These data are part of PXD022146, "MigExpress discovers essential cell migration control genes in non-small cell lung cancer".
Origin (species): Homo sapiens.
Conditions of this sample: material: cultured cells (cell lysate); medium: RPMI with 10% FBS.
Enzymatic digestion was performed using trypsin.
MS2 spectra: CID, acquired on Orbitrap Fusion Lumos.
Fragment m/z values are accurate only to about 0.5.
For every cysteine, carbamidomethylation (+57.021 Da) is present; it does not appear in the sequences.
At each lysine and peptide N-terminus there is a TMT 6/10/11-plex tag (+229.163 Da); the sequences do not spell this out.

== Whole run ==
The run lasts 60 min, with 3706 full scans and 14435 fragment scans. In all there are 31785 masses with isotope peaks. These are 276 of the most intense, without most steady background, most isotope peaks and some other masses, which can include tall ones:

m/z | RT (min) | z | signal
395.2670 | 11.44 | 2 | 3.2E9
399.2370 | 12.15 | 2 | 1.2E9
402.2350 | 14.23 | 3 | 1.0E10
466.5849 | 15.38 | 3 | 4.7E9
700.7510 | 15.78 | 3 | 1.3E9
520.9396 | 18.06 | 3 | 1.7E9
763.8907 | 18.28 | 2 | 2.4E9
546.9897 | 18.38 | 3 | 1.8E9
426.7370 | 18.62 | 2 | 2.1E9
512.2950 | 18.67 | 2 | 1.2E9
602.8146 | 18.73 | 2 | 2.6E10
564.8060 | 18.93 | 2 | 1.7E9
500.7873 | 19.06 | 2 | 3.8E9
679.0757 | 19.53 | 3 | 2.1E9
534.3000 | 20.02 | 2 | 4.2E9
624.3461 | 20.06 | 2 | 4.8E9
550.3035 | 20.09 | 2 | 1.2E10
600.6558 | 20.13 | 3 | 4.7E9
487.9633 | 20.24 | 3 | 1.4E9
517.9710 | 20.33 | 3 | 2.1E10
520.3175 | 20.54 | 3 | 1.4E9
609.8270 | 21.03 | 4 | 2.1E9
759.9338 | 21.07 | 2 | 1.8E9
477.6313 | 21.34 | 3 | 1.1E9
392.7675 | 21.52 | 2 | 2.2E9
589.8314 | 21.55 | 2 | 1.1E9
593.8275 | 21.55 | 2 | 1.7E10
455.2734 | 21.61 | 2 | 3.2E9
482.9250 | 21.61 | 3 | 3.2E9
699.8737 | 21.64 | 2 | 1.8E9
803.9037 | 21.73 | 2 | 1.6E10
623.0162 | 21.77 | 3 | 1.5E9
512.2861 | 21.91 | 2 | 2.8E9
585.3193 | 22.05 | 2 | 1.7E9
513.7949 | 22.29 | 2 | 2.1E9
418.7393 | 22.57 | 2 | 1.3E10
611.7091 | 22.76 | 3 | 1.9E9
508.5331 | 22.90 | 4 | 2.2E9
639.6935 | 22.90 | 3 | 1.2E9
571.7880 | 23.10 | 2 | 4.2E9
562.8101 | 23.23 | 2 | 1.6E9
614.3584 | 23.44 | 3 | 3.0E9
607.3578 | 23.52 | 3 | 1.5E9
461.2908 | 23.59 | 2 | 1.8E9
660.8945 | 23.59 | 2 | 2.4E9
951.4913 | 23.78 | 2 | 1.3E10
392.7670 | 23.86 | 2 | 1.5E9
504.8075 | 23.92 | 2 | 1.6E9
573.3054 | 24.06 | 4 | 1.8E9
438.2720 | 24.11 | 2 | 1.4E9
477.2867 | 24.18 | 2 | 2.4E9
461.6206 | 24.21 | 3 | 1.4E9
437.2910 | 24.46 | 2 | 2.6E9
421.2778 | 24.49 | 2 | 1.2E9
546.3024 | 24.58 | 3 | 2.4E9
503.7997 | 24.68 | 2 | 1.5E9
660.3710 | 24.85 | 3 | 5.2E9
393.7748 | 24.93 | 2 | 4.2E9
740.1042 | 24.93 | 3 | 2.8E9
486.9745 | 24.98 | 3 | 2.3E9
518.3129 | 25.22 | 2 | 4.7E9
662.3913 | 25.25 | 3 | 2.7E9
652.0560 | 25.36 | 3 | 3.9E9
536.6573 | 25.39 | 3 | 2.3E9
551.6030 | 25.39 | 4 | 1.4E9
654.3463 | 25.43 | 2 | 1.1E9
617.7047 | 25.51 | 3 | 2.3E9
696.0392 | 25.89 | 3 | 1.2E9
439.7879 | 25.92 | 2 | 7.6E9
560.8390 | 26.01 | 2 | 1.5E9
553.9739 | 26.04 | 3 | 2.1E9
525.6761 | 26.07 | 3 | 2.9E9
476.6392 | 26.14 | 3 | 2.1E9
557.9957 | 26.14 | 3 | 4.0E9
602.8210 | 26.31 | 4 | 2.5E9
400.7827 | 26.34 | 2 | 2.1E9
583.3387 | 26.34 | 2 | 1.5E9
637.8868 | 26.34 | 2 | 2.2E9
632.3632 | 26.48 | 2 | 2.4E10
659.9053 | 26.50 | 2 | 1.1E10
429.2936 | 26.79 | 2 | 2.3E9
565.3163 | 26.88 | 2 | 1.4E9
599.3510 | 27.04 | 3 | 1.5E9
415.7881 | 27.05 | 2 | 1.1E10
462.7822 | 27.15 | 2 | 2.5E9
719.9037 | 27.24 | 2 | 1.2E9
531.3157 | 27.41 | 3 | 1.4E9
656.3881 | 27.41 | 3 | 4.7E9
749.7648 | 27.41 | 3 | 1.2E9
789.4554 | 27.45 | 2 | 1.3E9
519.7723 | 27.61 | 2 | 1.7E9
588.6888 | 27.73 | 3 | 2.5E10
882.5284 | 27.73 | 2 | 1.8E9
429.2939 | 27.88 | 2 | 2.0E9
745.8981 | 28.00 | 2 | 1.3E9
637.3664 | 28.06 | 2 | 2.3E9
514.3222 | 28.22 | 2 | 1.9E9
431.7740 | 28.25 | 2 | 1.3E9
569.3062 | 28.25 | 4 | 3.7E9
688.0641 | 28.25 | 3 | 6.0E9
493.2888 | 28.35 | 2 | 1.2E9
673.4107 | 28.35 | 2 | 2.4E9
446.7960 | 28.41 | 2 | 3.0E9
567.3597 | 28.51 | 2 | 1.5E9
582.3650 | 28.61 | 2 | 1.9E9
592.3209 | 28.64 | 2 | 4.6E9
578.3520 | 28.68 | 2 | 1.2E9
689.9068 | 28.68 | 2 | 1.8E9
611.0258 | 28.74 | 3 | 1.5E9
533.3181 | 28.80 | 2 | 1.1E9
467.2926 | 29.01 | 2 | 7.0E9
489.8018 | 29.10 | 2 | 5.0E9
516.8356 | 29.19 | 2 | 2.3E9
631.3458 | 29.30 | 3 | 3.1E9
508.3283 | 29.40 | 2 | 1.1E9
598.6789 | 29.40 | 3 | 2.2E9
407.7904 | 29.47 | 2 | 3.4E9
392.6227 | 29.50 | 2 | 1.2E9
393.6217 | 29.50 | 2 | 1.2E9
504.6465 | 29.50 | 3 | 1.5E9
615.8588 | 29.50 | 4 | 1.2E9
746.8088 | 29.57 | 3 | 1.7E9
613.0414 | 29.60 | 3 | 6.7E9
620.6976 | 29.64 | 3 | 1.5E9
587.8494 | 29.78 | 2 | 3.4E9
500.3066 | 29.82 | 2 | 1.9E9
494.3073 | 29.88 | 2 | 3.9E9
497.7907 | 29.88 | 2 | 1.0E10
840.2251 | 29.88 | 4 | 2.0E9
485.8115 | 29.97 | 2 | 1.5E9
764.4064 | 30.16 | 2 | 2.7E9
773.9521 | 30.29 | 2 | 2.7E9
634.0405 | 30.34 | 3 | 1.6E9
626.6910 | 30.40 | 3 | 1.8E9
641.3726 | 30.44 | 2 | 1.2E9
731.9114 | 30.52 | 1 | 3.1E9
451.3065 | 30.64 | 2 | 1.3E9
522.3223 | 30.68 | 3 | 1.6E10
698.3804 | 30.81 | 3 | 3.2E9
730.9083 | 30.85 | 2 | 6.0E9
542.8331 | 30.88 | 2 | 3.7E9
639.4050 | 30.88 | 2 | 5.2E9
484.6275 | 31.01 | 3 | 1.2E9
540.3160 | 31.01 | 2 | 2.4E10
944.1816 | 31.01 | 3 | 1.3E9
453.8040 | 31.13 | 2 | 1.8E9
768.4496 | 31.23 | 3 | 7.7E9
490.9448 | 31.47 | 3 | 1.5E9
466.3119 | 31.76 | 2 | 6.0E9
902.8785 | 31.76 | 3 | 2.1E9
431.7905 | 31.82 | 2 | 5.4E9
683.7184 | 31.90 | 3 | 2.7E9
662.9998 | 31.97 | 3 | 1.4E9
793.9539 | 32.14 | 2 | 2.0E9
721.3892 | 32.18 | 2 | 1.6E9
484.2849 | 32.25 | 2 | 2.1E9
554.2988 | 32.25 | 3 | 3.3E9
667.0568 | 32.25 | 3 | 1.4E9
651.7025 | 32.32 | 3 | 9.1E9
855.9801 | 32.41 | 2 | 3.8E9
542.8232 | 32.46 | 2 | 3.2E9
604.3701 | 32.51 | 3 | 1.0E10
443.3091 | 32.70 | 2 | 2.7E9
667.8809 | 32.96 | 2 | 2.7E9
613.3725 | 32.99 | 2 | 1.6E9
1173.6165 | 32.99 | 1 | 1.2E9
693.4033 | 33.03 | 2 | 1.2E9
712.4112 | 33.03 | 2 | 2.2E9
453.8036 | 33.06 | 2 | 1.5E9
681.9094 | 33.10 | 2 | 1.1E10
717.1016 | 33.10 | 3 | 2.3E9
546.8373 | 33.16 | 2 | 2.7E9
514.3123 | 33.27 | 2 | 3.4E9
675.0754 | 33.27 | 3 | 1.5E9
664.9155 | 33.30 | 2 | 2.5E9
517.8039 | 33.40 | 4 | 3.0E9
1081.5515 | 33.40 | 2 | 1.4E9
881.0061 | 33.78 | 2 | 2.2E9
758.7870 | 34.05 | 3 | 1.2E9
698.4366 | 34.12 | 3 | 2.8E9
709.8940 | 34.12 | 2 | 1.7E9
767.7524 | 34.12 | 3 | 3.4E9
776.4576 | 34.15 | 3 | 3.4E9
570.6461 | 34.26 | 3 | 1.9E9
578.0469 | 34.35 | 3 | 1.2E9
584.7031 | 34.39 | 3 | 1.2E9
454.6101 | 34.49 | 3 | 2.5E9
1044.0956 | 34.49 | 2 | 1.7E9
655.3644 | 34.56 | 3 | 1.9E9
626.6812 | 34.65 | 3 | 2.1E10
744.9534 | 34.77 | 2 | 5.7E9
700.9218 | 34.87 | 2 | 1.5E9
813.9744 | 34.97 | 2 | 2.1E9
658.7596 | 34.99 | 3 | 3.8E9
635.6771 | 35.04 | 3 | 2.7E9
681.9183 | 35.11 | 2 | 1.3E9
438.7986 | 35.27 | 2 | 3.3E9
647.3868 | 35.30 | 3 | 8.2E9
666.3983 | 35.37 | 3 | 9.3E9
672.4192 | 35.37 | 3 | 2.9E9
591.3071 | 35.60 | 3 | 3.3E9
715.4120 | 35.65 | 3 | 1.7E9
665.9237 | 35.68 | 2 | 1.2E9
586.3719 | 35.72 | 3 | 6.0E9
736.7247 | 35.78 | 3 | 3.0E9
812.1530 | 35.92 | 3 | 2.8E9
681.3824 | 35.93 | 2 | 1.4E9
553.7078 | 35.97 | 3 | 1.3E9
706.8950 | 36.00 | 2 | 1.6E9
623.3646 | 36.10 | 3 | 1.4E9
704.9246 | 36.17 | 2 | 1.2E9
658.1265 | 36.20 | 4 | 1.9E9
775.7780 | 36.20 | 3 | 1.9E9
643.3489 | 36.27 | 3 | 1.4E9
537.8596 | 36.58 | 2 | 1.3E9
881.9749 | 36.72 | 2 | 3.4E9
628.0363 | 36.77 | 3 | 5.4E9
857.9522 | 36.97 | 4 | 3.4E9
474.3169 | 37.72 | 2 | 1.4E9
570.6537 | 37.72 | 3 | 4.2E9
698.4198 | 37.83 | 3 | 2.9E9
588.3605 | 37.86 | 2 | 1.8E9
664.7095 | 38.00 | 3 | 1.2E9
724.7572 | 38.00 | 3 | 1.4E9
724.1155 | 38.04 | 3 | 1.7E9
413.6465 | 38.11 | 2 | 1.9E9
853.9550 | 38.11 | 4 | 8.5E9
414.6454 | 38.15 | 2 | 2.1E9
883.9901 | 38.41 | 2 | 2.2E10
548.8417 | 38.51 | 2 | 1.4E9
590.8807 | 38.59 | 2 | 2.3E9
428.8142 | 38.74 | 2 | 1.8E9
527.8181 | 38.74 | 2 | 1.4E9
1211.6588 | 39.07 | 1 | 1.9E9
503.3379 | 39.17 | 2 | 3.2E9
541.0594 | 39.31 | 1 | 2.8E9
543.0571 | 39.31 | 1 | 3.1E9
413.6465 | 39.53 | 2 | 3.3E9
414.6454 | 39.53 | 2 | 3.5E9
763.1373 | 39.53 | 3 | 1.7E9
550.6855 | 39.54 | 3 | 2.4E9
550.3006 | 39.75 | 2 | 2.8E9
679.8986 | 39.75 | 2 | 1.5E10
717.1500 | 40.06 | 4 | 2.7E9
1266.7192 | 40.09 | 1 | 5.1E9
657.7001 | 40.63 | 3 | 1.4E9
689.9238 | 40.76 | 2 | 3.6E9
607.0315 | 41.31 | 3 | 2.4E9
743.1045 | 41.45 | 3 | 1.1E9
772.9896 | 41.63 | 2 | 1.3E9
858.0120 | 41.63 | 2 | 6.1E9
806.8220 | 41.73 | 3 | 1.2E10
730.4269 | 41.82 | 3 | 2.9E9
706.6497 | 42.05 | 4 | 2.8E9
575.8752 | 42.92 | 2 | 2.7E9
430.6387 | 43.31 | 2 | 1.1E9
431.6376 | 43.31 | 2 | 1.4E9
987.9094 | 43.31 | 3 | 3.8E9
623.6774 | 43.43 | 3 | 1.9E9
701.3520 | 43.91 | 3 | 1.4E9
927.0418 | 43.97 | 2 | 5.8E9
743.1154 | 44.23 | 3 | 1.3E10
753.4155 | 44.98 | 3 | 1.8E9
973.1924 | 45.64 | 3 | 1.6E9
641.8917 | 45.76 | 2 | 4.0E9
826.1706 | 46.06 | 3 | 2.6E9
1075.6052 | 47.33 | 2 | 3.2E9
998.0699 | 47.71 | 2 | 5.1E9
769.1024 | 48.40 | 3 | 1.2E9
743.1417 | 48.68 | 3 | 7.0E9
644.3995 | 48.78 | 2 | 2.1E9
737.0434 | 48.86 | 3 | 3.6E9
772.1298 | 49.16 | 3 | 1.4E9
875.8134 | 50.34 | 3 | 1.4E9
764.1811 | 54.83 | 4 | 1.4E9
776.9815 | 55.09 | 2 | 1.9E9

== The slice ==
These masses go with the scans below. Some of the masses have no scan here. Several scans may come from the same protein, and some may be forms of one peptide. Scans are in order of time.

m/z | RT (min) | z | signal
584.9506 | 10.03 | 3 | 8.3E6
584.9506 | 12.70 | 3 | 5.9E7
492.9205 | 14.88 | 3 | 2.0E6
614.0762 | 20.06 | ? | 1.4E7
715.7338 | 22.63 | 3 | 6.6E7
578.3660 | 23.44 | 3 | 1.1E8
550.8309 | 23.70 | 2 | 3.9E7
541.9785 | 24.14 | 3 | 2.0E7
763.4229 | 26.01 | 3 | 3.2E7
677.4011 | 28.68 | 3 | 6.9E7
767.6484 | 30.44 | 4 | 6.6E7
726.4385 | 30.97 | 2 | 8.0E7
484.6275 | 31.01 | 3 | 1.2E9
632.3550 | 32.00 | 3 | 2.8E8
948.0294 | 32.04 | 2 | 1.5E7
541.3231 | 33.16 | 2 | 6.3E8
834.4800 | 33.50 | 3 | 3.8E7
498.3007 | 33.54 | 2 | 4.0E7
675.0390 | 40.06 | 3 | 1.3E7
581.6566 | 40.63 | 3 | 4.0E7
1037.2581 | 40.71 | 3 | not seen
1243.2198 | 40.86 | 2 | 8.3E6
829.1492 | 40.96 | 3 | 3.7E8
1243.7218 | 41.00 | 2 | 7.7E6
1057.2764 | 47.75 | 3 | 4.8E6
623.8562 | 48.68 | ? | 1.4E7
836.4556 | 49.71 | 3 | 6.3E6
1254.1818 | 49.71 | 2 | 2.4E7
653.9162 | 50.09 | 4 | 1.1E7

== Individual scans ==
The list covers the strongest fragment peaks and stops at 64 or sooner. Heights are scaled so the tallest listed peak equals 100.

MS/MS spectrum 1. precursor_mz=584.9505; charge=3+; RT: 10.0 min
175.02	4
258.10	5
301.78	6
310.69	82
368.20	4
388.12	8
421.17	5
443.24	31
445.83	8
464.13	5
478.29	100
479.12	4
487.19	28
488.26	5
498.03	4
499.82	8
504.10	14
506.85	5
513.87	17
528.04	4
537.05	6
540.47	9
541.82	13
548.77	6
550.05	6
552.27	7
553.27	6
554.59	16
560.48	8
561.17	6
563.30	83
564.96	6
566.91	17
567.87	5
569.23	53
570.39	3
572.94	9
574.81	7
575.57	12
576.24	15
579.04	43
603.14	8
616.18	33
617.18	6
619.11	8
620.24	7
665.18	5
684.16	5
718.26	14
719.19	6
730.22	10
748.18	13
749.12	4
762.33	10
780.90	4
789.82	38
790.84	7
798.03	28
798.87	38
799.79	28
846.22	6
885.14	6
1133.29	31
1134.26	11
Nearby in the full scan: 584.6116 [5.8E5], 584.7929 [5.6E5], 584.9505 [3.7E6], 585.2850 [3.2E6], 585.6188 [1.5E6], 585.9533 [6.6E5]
What each peak is:
175.02	y1
310.69	y4++
368.20	y5++
569.23	y8++
388.12	b2
487.19	b3
616.18	b4
730.22	b5
445.83	b6++
1133.29	b8
566.91	b8++
789.82	b11++
603.14	y4-NH3
718.26	y5-NH3
579.04	precursor-H2O+++
488.26	b3 M+1
617.18	b4 M+1
719.19	y5-NH3 M+1
1134.26	b8 M+1
Likeliest peptide: SAVENCQDSW(ox)RR
How sure: 70%
Runners-up: -

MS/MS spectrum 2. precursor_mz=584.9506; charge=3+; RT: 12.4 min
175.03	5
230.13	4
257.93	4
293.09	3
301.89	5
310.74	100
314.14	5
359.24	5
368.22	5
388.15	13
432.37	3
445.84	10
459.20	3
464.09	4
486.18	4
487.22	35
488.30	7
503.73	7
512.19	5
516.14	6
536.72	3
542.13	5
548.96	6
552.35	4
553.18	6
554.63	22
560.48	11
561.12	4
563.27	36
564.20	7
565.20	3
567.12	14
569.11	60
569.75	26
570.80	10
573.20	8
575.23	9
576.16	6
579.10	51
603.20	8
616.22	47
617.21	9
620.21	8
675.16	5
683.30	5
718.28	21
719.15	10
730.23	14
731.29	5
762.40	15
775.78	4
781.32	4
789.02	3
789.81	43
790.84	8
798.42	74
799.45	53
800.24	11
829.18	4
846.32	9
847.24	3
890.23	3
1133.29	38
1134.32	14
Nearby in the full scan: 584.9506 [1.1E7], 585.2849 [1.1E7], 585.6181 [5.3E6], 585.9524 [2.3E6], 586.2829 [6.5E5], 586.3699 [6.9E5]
What each peak is:
175.03	y1
620.21	y4
310.74	y4++
368.22	y5++
512.19	y7++
569.11	y8++
683.30	y10++
388.15	b2
487.22	b3
616.22	b4
730.23	b5
890.23	b6
445.84	b6++
1133.29	b8
567.12	b8++
789.81	b11++
314.14	y2-NH3
516.14	y3-NH3
603.20	y4-NH3
718.28	y5-NH3
846.32	y6-NH3
459.20	a3
579.10	precursor-H2O+++
488.30	b3 M+1
617.21	b4 M+1
719.15	y5-NH3 M+1
731.29	b5 M+1
847.24	y6-NH3 M+1
1134.32	b8 M+1
Likeliest peptide: SAVENCQDSW(ox)RR
How sure: 75%
Runners-up: -

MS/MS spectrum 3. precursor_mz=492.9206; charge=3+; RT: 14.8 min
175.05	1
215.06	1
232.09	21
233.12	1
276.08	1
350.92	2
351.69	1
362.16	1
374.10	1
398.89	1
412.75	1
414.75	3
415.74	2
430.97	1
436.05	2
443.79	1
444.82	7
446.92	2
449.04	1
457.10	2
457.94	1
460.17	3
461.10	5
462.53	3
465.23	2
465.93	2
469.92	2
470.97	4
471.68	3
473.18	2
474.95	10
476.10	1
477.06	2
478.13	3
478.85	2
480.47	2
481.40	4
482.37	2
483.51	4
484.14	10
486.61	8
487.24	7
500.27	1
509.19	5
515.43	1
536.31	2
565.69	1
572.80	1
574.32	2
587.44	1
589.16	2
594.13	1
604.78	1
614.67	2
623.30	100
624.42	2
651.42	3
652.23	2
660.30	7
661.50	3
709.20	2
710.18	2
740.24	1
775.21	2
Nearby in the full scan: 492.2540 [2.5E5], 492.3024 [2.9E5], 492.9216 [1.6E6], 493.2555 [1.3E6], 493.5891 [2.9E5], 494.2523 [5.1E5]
What each peak is:
232.09	y2
460.17	y4
350.92	b4++
444.82	b6++
509.19	b7++
623.30	b9++
Likeliest peptide: ERANGMELDGR
How sure: 98%
Runners-up: -

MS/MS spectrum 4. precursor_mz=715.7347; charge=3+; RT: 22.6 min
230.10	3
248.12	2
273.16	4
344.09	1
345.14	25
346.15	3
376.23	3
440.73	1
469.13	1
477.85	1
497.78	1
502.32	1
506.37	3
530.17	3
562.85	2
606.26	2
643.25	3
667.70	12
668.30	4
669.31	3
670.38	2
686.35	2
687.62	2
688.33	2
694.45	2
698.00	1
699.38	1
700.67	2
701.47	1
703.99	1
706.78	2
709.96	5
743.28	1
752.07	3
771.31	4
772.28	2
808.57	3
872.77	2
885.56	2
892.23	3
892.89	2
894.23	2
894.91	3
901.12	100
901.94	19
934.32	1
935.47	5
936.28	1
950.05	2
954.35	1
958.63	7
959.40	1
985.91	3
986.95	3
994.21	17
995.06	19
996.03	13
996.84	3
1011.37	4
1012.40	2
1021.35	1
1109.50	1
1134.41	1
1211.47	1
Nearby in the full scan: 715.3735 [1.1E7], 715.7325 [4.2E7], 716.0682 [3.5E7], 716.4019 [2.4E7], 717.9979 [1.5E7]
What each peak is:
376.23	y1
686.35	y4
1011.37	y8
506.37	y8++
606.26	y10++
752.07	y12++
808.57	y13++
901.12	y15++
345.14	b1
530.17	b3
643.25	b4
771.31	b5
885.56	b15++
668.30	y4-H2O
772.28	b5 M+1
1012.40	y8 M+1
Likeliest peptide: N(deam)GQIQYSIGGPNPGRK
How sure: 98%
Runners-up: -

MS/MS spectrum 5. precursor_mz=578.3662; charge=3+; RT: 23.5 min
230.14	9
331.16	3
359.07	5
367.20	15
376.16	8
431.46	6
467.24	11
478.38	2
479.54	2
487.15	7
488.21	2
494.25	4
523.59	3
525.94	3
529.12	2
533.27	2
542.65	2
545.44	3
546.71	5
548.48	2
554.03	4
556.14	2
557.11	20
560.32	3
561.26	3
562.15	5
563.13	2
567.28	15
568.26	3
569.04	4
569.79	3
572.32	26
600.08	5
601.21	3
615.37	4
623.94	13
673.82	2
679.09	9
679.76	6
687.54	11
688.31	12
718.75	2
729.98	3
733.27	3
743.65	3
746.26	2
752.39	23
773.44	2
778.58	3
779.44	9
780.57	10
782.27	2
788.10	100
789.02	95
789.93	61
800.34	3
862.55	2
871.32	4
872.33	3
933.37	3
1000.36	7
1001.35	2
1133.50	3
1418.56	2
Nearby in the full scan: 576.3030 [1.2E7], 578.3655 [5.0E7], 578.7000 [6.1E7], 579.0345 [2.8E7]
What each peak is:
376.16	y1
733.27	y2
367.20	y2++
862.55	y3
933.37	y4
467.24	y4++
1133.50	y6
567.28	y6++
623.94	y7++
688.31	y8++
359.07	b1
487.15	b2
600.08	b3
800.34	b5
871.32	b6
1000.36	b7
782.27	b5-H2O
331.16	a1
679.09	y8-H2O++ or b8++
488.21	b2 M+1
872.33	b6 M+1
1001.35	b7 M+1
Likeliest peptide: EQISLAEKK
How sure: 99%
Runners-up: -

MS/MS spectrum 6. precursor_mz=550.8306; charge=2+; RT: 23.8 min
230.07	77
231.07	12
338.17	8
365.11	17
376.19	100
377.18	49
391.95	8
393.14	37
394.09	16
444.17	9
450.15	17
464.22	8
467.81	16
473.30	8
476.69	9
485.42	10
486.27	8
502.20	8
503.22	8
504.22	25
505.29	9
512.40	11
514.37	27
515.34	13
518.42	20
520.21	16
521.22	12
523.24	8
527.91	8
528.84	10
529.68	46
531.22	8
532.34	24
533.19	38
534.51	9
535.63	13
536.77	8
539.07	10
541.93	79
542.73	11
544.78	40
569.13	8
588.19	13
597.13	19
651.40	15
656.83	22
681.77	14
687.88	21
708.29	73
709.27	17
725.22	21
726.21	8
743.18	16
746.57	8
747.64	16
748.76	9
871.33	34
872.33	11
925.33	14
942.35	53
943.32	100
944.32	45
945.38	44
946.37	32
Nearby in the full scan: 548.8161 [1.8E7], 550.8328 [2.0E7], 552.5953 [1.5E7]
What each peak is: -
Likeliest peptide: unidentified

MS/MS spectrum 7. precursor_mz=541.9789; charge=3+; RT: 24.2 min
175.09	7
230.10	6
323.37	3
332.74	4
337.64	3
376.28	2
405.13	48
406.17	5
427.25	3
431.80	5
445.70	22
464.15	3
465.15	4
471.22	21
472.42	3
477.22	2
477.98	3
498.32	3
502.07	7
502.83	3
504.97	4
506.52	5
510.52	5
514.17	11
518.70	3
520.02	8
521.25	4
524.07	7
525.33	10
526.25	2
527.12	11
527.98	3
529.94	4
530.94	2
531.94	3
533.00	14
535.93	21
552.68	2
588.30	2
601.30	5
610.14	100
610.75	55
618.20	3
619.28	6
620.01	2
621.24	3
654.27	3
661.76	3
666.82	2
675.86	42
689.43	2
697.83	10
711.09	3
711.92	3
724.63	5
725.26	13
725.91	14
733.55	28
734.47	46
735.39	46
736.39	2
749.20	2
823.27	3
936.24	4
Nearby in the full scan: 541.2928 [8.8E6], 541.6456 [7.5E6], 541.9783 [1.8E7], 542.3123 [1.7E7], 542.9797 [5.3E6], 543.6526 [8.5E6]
What each peak is:
175.09	y1
405.13	y3
520.02	y4
621.24	y5
734.47	y6
654.27	y9++
445.70	b4++
610.14	b7++
675.86	b8++
725.26	b9++
733.55	a3
535.93	precursor-H2O+++
406.17	y3 M+1
Likeliest peptide: SKSEITDMVR
How sure: 99%
Runners-up: -

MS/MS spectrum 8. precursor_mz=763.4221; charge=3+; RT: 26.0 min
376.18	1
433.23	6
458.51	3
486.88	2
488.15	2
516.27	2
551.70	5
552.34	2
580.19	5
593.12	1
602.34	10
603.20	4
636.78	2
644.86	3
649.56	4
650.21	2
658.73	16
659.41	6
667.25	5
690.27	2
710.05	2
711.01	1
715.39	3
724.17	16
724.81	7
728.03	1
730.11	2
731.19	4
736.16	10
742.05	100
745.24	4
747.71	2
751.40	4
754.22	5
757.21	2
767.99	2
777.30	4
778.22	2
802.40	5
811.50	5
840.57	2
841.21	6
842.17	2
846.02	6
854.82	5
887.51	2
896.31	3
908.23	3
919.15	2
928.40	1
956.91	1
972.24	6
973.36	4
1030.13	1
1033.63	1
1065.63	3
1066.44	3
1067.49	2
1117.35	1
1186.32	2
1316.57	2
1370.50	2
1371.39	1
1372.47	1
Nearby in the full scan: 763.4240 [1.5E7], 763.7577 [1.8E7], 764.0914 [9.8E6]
What each peak is:
433.23	y2
580.19	y3
667.25	y4
754.22	y5
841.21	y6
972.24	y7
486.88	y7++
1372.47	y11
751.40	y12++
551.70	b6++
602.34	b7++
724.17	b9++
767.99	b10++
811.50	b11++
854.82	b12++
736.16	y5-H2O
742.05	y12-H2O++
658.73	b8++ or y10++
842.17	y6 M+1
Likeliest peptide: LKSEGETIMSSSM(ox)GK
How sure: 99%
Runners-up: -

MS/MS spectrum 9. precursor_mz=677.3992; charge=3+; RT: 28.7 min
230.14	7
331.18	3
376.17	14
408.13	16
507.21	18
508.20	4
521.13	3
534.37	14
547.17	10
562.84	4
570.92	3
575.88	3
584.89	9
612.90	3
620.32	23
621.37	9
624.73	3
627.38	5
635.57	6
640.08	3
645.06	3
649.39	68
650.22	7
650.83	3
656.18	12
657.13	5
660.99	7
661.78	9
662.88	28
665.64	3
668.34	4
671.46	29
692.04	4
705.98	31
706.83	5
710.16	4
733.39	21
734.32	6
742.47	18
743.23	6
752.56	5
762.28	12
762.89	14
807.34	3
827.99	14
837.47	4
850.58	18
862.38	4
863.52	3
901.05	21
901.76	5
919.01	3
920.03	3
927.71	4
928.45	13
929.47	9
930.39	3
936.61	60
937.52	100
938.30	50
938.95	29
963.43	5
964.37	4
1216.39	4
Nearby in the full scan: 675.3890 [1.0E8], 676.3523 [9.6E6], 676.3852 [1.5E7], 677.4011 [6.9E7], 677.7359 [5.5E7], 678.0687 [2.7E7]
What each peak is:
376.17	y1
507.21	y2
620.32	y3
733.39	y4
862.38	y5
963.43	y6
660.99	y7++
742.47	y8++
850.58	y10++
331.18	b1
547.17	b3
710.16	b4
534.37	b5++
584.89	b6++
649.39	b7++
705.98	b8++
762.89	b9++
827.99	b10++
671.46	precursor-H2O+++
508.20	y2 M+1
621.37	y3 M+1
734.32	y4 M+1
863.52	y5 M+1
964.37	y6 M+1
Likeliest peptide: TSEYKTEIIMK
How sure: 99%
Runners-up: -

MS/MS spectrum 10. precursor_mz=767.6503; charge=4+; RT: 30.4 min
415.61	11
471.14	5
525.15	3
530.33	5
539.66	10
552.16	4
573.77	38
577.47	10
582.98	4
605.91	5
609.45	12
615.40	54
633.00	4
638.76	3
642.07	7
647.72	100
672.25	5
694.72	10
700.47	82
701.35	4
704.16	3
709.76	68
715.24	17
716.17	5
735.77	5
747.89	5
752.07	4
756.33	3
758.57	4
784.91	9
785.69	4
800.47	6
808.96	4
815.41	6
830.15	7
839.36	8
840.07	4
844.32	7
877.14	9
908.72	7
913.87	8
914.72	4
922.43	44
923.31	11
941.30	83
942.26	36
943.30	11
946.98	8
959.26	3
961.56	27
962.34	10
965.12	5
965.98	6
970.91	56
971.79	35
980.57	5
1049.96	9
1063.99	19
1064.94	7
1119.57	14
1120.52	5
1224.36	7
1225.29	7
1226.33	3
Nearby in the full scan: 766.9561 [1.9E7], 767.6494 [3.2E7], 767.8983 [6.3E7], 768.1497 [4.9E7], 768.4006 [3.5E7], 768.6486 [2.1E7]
What each peak is:
715.24	y5
844.32	y6
941.30	y7
961.56	y16++
1119.57	y20++
415.61	b3++
573.77	b7++
808.96	b12++
539.66	b12+++
577.47	b13+++
922.43	b14++
615.40	b14+++
970.91	b15++
647.72	b15+++
1063.99	b16++
709.76	b16+++
877.14	b20+++
716.17	y5 M+1
942.26	y7 M+1
Likeliest peptide: NKEGSGDGGRAELNPWPEYIYTR
How sure: 99%
Runners-up: -

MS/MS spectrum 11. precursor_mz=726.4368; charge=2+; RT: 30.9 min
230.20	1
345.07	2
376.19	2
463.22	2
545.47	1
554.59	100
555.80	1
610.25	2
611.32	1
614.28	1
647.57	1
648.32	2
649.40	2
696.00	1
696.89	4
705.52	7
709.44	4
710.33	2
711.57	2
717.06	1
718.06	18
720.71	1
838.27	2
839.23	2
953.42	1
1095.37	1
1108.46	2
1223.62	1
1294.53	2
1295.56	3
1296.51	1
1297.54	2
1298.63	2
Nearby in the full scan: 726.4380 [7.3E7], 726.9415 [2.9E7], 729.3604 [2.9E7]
What each peak is:
376.19	y1
463.22	y2
610.25	y3
709.44	y4
554.59	y7++
718.06	precursor-NH3++
710.33	y4 M+1
Likeliest peptide: DLREVFSK
How sure: 99%
Runners-up: -

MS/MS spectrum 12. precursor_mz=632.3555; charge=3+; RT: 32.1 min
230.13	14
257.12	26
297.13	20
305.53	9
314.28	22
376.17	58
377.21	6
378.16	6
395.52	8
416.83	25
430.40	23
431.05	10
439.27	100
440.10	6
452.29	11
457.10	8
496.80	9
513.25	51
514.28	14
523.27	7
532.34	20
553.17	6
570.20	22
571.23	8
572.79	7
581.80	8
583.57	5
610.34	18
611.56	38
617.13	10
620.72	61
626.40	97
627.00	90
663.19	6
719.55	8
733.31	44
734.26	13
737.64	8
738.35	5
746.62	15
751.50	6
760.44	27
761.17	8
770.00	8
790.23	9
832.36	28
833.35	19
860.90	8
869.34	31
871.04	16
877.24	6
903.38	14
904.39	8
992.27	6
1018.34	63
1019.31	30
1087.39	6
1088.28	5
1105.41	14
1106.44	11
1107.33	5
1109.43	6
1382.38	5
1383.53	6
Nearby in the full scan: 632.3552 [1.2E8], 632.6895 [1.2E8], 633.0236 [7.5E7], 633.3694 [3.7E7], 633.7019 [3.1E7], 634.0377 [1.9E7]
What each peak is:
376.17	y1
513.25	y2
257.12	y2++
314.28	y3++
790.23	y4
395.52	y4++
877.24	y5
439.27	y5++
992.27	y6
496.80	y6++
532.34	y7++
581.80	y8++
663.19	y9++
719.55	y10++
457.10	b2
570.20	b3
733.31	b4
832.36	b5
416.83	b5++
903.38	b6
452.29	b6++
1018.34	b7
1105.41	b8
760.44	b11++
523.27	y7-H2O++
572.79	y8-H2O++
1087.39	b8-H2O
626.40	precursor-H2O+++
377.21	y1 M+1
514.28	y2 M+1
571.23	b3 M+1
734.26	b4 M+1
833.35	b5 M+1
904.39	b6 M+1
1019.31	b7 M+1
1088.28	b8-H2O M+1
1106.44	b8 M+1
Likeliest peptide: NLLYVADSYNHK
How sure: 99%
Runners-up: -

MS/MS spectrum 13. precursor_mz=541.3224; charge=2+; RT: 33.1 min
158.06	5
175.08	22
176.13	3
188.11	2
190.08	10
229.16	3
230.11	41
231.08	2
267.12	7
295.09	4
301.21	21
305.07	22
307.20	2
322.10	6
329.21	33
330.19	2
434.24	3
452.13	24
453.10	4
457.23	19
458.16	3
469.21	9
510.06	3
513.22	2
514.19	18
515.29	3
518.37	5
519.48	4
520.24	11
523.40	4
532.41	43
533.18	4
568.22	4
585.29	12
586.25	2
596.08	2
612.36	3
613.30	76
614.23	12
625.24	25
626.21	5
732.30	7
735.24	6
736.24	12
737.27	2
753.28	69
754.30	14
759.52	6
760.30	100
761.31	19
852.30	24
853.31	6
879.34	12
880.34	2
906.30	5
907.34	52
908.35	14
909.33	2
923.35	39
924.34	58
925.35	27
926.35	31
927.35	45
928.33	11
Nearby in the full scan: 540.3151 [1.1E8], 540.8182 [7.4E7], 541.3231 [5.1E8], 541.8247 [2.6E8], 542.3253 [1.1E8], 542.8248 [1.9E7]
What each peak is:
175.08	y1
322.10	y2
469.21	y3
568.22	y4
625.24	y5
753.28	y6
329.21	b1
457.23	b2
514.19	b3
613.30	b4
760.30	b5
907.34	b6
158.06	y1-NH3
305.07	y2-NH3
452.13	y3-NH3
736.24	y6-NH3
301.21	a1
585.29	a4
532.41	precursor-H2O++
453.10	y3-NH3 M+1
458.16	b2 M+1
515.29	b3 M+1
614.23	b4 M+1
626.21	y5 M+1
737.27	y6-NH3 M+1
754.30	y6 M+1
761.31	b5 M+1
908.35	b6 M+1
Likeliest peptide: VQGVFFR
How sure: 99%
Runners-up: -

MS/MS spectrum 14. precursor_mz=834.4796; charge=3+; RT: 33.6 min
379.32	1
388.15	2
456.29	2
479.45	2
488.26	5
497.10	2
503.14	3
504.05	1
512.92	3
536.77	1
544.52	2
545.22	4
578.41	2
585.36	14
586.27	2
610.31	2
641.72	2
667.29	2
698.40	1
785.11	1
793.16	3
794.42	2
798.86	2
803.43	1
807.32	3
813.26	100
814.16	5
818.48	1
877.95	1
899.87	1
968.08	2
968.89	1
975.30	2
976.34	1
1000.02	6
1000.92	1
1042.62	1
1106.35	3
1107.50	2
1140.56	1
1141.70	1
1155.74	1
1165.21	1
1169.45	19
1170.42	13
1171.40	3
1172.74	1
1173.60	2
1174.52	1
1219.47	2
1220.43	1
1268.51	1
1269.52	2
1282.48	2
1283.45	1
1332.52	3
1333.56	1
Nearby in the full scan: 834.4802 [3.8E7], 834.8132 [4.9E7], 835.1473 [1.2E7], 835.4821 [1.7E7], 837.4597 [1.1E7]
What each peak is:
503.14	y4
488.26	y6++
1169.45	y8
585.36	y8++
1282.48	y9
641.72	y9++
793.16	b6
1106.35	b9
1219.47	b10
1332.52	b11
1000.02	b15++
544.52	b9-H2O++
504.05	y4 M+1
1107.50	b9 M+1
1170.42	y8 M+1
1220.43	b10 M+1
1283.45	y9 M+1
1333.56	b11 M+1
Likeliest peptide: GNGTSM(ox)ISLIIPPKDQISR
How sure: 90%
Runners-up: -

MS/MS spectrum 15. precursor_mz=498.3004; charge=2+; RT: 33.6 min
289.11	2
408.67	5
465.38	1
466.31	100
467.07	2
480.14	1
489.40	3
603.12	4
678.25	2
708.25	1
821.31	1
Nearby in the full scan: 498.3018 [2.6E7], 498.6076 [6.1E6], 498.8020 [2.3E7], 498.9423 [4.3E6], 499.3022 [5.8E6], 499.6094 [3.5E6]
What each peak is: -
Likeliest peptide: not identified

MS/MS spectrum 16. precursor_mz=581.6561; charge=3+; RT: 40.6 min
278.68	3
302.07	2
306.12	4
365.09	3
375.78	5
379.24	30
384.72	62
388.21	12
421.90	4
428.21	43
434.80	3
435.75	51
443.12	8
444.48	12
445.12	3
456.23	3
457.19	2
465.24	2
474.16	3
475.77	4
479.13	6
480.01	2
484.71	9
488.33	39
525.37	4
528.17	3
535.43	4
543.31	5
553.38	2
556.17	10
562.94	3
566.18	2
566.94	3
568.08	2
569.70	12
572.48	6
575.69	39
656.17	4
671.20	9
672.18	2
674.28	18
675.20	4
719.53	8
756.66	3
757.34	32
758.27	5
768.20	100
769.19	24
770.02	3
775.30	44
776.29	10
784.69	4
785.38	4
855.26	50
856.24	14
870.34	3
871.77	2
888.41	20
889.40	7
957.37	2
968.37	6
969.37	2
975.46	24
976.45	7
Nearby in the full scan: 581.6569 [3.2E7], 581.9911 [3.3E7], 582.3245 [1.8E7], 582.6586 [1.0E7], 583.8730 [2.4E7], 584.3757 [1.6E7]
What each peak is:
306.12	y2
443.12	y3
556.17	y4
671.20	y5
768.20	y6
384.72	y6++
855.26	y7
968.37	y8
484.71	y8++
456.23	b2
543.31	b3
674.28	b4
775.30	b5
388.21	b5++
888.41	b6
444.48	b6++
975.46	b7
488.33	b7++
719.53	b11++
757.34	b5-H2O
435.75	b6-H2O++
428.21	a2 or y7++
575.69	precursor-H2O+++
672.18	y5 M+1
675.20	b4 M+1
758.27	b5-H2O M+1
769.19	y6 M+1
776.29	b5 M+1
856.24	y7 M+1
889.40	b6 M+1
969.37	y8 M+1
976.45	b7 M+1
Likeliest peptide: LLSMTLSPDLHMR
How sure: 99%
Runners-up: -

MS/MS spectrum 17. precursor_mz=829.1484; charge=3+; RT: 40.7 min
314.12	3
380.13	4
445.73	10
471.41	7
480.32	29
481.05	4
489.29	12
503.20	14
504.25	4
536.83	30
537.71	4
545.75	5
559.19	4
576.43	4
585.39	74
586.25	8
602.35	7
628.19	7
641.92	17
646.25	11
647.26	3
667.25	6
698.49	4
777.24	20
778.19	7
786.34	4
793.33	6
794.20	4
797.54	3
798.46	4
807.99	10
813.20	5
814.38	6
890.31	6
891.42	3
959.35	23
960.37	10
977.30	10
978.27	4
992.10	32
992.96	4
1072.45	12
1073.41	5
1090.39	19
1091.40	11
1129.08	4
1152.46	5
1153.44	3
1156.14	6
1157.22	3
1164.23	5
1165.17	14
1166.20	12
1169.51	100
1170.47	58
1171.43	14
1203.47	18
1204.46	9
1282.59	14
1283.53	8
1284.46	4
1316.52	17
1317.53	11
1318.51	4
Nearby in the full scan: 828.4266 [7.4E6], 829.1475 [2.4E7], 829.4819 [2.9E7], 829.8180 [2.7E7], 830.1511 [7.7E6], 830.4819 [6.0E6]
Compared with scan 14, the neutral mass is about 15.99 Da lighter. The peaks in common include scan 14's y4, y8, y8++, y9 and y9++. Moved by the same mass, divided by the ion's charge: scan 14's b6 to 777.24, b9 to 1090.39, b10 to 1203.47, b11 to 1316.52, b15++ to 992.10.
What each peak is:
503.20	y4
1072.45	y7
1169.51	y8
585.39	y8++
1282.59	y9
641.92	y9++
798.46	y12++
559.19	b4
646.25	b5
777.24	b6
890.31	b7
445.73	b7++
977.30	b8
489.29	b8++
1090.39	b9
545.75	b9++
1203.47	b10
602.35	b10++
1316.52	b11
992.10	b15++
1156.14	b18++
1152.46	y8-NH3
628.19	b5-H2O
959.35	b8-H2O
536.83	y7++ or b9-H2O++
504.25	y4 M+1
647.26	b5 M+1
778.19	b6 M+1
891.42	b7 M+1
960.37	b8-H2O M+1
978.27	b8 M+1
1091.40	b9 M+1
1153.44	y8-NH3 M+1
1170.47	y8 M+1
1204.46	b10 M+1
1283.53	y9 M+1
1317.53	b11 M+1
Likeliest peptide: GNGTSMISLIIPPKDQISR
How sure: 99%
Runners-up: -

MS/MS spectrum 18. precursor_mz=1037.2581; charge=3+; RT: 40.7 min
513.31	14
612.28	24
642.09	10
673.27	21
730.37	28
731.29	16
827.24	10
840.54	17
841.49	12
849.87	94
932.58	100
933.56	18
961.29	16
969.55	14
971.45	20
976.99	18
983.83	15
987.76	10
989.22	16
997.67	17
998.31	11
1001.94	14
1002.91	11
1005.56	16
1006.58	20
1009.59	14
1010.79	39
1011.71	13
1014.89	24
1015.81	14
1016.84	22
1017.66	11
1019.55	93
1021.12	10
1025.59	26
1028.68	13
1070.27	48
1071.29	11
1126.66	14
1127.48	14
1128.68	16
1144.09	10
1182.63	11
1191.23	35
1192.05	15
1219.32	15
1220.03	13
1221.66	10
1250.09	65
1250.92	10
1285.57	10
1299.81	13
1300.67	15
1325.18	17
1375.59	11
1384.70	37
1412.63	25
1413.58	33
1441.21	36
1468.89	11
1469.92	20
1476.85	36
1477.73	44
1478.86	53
What each peak is:
673.27	y4
730.37	y5
971.45	y7
849.87	y14++
1014.89	y17++
1250.09	y21++
513.31	b3
612.28	b4
1412.63	b11
1070.27	b18++
1126.66	b19++
1219.32	b21++
1384.70	y24++ or a11
731.29	y5 M+1
Likeliest peptide: LGLVGWVQNTDRGTVQGQLQGPISK
How sure: 90%
Runners-up: -

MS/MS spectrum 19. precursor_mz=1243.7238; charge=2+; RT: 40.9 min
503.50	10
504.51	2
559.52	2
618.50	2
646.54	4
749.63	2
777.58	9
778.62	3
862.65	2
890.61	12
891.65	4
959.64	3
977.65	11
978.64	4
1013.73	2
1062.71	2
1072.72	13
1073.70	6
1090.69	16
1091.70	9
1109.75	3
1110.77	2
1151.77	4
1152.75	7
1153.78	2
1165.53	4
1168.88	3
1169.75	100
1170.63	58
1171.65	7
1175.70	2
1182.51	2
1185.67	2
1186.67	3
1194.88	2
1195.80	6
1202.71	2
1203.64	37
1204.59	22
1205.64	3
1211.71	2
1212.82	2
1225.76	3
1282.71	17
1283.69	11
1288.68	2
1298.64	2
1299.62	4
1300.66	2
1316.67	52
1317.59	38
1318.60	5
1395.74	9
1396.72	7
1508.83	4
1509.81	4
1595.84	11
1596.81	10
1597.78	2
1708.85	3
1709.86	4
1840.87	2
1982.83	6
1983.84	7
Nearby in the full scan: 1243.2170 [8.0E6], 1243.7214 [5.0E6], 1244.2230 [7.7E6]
What each peak is:
503.50	y4
1072.72	y7
1169.75	y8
1282.71	y9
1508.83	y11
1595.84	y12
646.54	b5
777.58	b6
890.61	b7
977.65	b8
1090.69	b9
1203.64	b10
1316.67	b11
1151.77	y8-H2O
1152.75	y8-NH3
959.64	b8-H2O
1185.67	b10-H2O
1186.67	b10-NH3
1298.64	b11-H2O
749.63	a6
862.65	a7
1062.71	a9
1395.74	y10 or b12-H2O
504.51	y4 M+1
778.62	b6 M+1
891.65	b7 M+1
978.64	b8 M+1
1091.70	b9 M+1
1153.78	y8-NH3 M+1
1170.63	y8 M+1
1204.59	b10 M+1
1283.69	y9 M+1
1317.59	b11 M+1
1509.81	y11 M+1
1596.81	y12 M+1
Likeliest peptide: GNGTSMISLIIPPKDQISR selected as M+1
How sure: 99%
Runners-up: -

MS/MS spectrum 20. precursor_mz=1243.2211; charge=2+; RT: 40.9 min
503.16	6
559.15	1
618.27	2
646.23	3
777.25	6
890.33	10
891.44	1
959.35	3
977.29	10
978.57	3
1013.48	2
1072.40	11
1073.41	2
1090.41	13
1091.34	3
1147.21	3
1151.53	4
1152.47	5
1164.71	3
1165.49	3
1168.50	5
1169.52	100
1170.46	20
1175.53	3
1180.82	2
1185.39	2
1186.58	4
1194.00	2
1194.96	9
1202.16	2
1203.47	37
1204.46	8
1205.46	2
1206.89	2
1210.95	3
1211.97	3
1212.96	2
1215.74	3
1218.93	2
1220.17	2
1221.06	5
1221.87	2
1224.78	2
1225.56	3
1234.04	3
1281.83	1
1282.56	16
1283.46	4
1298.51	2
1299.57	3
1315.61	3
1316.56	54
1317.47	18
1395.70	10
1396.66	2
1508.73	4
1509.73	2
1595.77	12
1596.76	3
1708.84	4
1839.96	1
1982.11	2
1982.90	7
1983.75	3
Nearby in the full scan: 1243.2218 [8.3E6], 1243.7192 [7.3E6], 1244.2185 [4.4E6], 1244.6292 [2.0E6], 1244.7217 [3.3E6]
The same neutral mass as scan 17, at another charge and at about the same time. The peaks in common include that scan's b7, b8, b9, b10, b11, y4, y8 and y9.
What each peak is:
503.16	y4
1169.52	y8
1282.56	y9
1395.70	y10
1508.73	y11
1595.77	y12
1708.84	y13
559.15	b4
646.23	b5
777.25	b6
890.33	b7
977.29	b8
1090.41	b9
1203.47	b10
1316.56	b11
1982.90	b15
1151.53	y8-H2O
1152.47	y8-NH3
959.35	b8-H2O
1185.39	b10-H2O
1186.58	b10-NH3
1298.51	b11-H2O
1299.57	b11-NH3
1175.53	a10
1072.40	y7 or b9-H2O
1234.04	precursor-H2O++
891.44	b7 M+1
1091.34	b9 M+1
1170.46	y8 M+1
1204.46	b10 M+1
1283.46	y9 M+1
1317.47	b11 M+1
1509.73	y11 M+1
1596.76	y12 M+1
1983.75	b15 M+1
Likeliest peptide: GNGTSMISLIIPPKDQISR
How sure: 99%
Runners-up: -

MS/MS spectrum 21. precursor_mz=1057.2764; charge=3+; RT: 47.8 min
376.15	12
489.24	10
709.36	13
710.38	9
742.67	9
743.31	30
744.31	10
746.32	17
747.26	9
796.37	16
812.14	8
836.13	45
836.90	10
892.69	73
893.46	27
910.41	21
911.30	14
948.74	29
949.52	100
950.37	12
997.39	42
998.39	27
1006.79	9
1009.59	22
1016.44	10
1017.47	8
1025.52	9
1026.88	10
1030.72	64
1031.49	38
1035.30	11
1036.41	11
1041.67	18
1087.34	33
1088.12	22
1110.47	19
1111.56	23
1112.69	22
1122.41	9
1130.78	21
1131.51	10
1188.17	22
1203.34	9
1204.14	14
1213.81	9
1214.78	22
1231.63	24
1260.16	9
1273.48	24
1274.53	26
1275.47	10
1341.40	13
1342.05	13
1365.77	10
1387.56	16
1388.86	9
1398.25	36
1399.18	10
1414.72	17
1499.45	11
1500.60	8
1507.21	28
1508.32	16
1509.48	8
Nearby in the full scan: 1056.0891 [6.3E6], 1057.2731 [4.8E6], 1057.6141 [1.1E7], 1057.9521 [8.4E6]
What each peak is:
376.15	y1
489.24	y2
709.36	y4
796.37	y5
910.41	y6
997.39	y7
1110.47	y8
1273.48	y9
1035.30	y15++
743.31	b5
836.13	b10++
892.69	b11++
949.52	b12++
1030.72	b13++
1087.34	b14++
1130.78	b15++
1341.40	b19++
1398.25	b20++
1388.86	b20-H2O++
744.31	b5 M+1
911.30	y6 M+1
998.39	y7 M+1
Likeliest peptide: IVSVDKQQQWLLYLSNSGYLK
How sure: 90%
Runners-up: -

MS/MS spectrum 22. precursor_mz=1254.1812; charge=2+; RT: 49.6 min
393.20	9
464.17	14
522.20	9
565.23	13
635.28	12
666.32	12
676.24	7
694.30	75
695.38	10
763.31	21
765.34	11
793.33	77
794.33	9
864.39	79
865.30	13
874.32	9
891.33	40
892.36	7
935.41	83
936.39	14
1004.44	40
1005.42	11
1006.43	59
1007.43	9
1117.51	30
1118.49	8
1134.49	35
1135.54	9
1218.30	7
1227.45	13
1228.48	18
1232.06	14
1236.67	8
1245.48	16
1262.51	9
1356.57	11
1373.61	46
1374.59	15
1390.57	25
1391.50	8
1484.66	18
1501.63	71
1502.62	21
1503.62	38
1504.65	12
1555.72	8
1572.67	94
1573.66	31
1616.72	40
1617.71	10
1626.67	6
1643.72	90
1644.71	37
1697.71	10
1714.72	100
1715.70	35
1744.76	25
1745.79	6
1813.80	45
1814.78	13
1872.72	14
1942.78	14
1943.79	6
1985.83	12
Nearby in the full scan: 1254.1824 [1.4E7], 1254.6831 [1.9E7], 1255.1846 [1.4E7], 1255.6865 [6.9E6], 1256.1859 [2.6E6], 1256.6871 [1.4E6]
What each peak is:
393.20	y3
522.20	y4
635.28	y5
763.31	y6
891.33	y7
1004.44	y8
1117.51	y9
1373.61	y11
1501.63	y12
1572.67	y13
1643.72	y14
1714.72	y15
1813.80	y16
1942.78	y17
464.17	b2
565.23	b3
694.30	b4
793.33	b5
864.39	b6
935.41	b7
1006.43	b8
1134.49	b9
1262.51	b10
1390.57	b11
1503.62	b12
1616.72	b13
1744.76	b14
1872.72	b15
1985.83	b16
874.32	y7-NH3
1228.48	y10-NH3
1356.57	y11-NH3
1484.66	y12-NH3
1555.72	y13-NH3
1626.67	y14-NH3
1697.71	y15-NH3
676.24	b4-H2O
666.32	a4
765.34	a5
695.38	b4 M+1
794.33	b5 M+1
865.30	b6 M+1
892.36	y7 M+1
936.39	b7 M+1
1005.42	y8 M+1
1007.43	b8 M+1
1118.49	y9 M+1
1135.54	b9 M+1
1374.59	y11 M+1
1391.50	b11 M+1
1502.62	y12 M+1
1504.65	b12 M+1
1573.66	y13 M+1
1617.71	b13 M+1
1644.71	y14 M+1
1715.70	y15 M+1
1745.79	b14 M+1
1814.78	y16 M+1
1943.79	y17 M+1
Likeliest peptide: AYTEVAAAQQQLLQQLEFAR
How sure: 99%
Runners-up: -

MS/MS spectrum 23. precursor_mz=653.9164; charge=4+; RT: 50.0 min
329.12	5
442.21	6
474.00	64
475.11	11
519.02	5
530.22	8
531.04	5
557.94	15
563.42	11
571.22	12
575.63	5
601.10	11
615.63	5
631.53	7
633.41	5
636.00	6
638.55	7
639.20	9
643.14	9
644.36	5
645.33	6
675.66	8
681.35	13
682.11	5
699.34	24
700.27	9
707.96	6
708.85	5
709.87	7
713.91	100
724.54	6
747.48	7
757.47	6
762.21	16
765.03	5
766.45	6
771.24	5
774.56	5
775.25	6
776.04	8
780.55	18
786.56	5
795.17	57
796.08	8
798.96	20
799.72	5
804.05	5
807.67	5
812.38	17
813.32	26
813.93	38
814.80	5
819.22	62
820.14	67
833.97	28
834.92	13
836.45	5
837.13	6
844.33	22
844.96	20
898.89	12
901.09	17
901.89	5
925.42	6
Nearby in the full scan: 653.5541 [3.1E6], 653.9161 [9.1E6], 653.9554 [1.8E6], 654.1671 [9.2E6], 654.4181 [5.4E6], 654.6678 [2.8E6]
What each peak is:
709.87	y8++
766.45	y9++
795.17	y10++
844.33	y11++
563.42	y11+++
901.09	y12++
601.10	y12+++
762.21	y16+++
329.12	b1
442.21	b2
571.22	b3
699.34	b4
812.38	b5
925.42	b6
833.97	b11++
713.91	b13+++
780.55	b15+++
681.35	b4-H2O or y14+++
700.27	b4 M+1
Likeliest peptide: VIEQLLVGLKDKDTVVR
How sure: 99%
Runners-up: -

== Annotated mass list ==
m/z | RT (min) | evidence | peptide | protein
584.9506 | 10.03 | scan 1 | SAVENCQDSW(ox)RR (uncertain) | PGD, if the peptide is right
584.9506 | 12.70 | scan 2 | SAVENCQDSW(ox)RR (uncertain) | PGD, if the peptide is right
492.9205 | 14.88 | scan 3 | ERANGMELDGR | TRA2B (or a close relative)
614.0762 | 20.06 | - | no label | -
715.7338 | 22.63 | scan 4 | N(deam)GQIQYSIGGPNPGRK | NHLRC2
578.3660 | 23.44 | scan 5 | EQISLAEKK | CLIP2
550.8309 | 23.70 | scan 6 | no label | -
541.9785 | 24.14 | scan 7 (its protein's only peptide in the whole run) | SKSEITDMVR | INPP5B (rests on one peptide)
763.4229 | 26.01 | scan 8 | LKSEGETIMSSSM(ox)GK | ARCN1
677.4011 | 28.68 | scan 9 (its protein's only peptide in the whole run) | TSEYKTEIIMK | KIAA1217 (rests on one peptide)
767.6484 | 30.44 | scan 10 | NKEGSGDGGRAELNPWPEYIYTR | TARS1
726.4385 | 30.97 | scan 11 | DLREVFSK | TRA2B
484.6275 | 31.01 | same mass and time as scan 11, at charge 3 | DLREVFSK | TRA2B
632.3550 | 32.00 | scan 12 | NLLYVADSYNHK | NHLRC2
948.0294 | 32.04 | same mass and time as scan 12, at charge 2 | NLLYVADSYNHK | NHLRC2
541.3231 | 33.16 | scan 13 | VQGVFFR | ACYP1
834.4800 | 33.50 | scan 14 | GNGTSM(ox)ISLIIPPKDQISR | ETF1
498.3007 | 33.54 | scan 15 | no label | -
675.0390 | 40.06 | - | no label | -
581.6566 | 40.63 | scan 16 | LLSMTLSPDLHMR | TBCD
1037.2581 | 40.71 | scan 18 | LGLVGWVQNTDRGTVQGQLQGPISK | ACYP1
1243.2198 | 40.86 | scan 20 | GNGTSMISLIIPPKDQISR | ETF1
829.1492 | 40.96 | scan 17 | GNGTSMISLIIPPKDQISR | ETF1
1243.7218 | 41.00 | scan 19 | GNGTSMISLIIPPKDQISR selected as M+1 | ETF1
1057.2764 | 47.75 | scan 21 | IVSVDKQQQWLLYLSNSGYLK | NUP205
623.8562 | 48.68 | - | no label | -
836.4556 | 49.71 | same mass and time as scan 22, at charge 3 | AYTEVAAAQQQLLQQLEFAR | EVPL
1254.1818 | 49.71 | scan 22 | AYTEVAAAQQQLLQQLEFAR | EVPL
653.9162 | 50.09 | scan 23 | VIEQLLVGLKDKDTVVR | TBCD

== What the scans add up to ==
- Scans 3 and 11: 2 peptides of Transformer-2 protein homolog beta (TRA2B, P62995). These scans cover residues 133-140 and 177-187 of its 288 residues. 1 of the peptides could also come from a close relative.
- Scans 4 and 12: 2 peptides of NHL repeat-containing protein 2 (NHLRC2, Q8NBF2). These scans cover residues 254-269 and 487-498 of its 726 residues.
- Scans 13 and 18: 2 peptides of Acylphosphatase-1 (ACYP1, P07311). These scans cover residues 18-24 and 34-58 of its 99 residues.
- Scans 16 and 23: 2 peptides of Tubulin-specific chaperone D (TBCD, Q9BTW9). These scans cover residues 361-377 and 606-618 of its 1192 residues.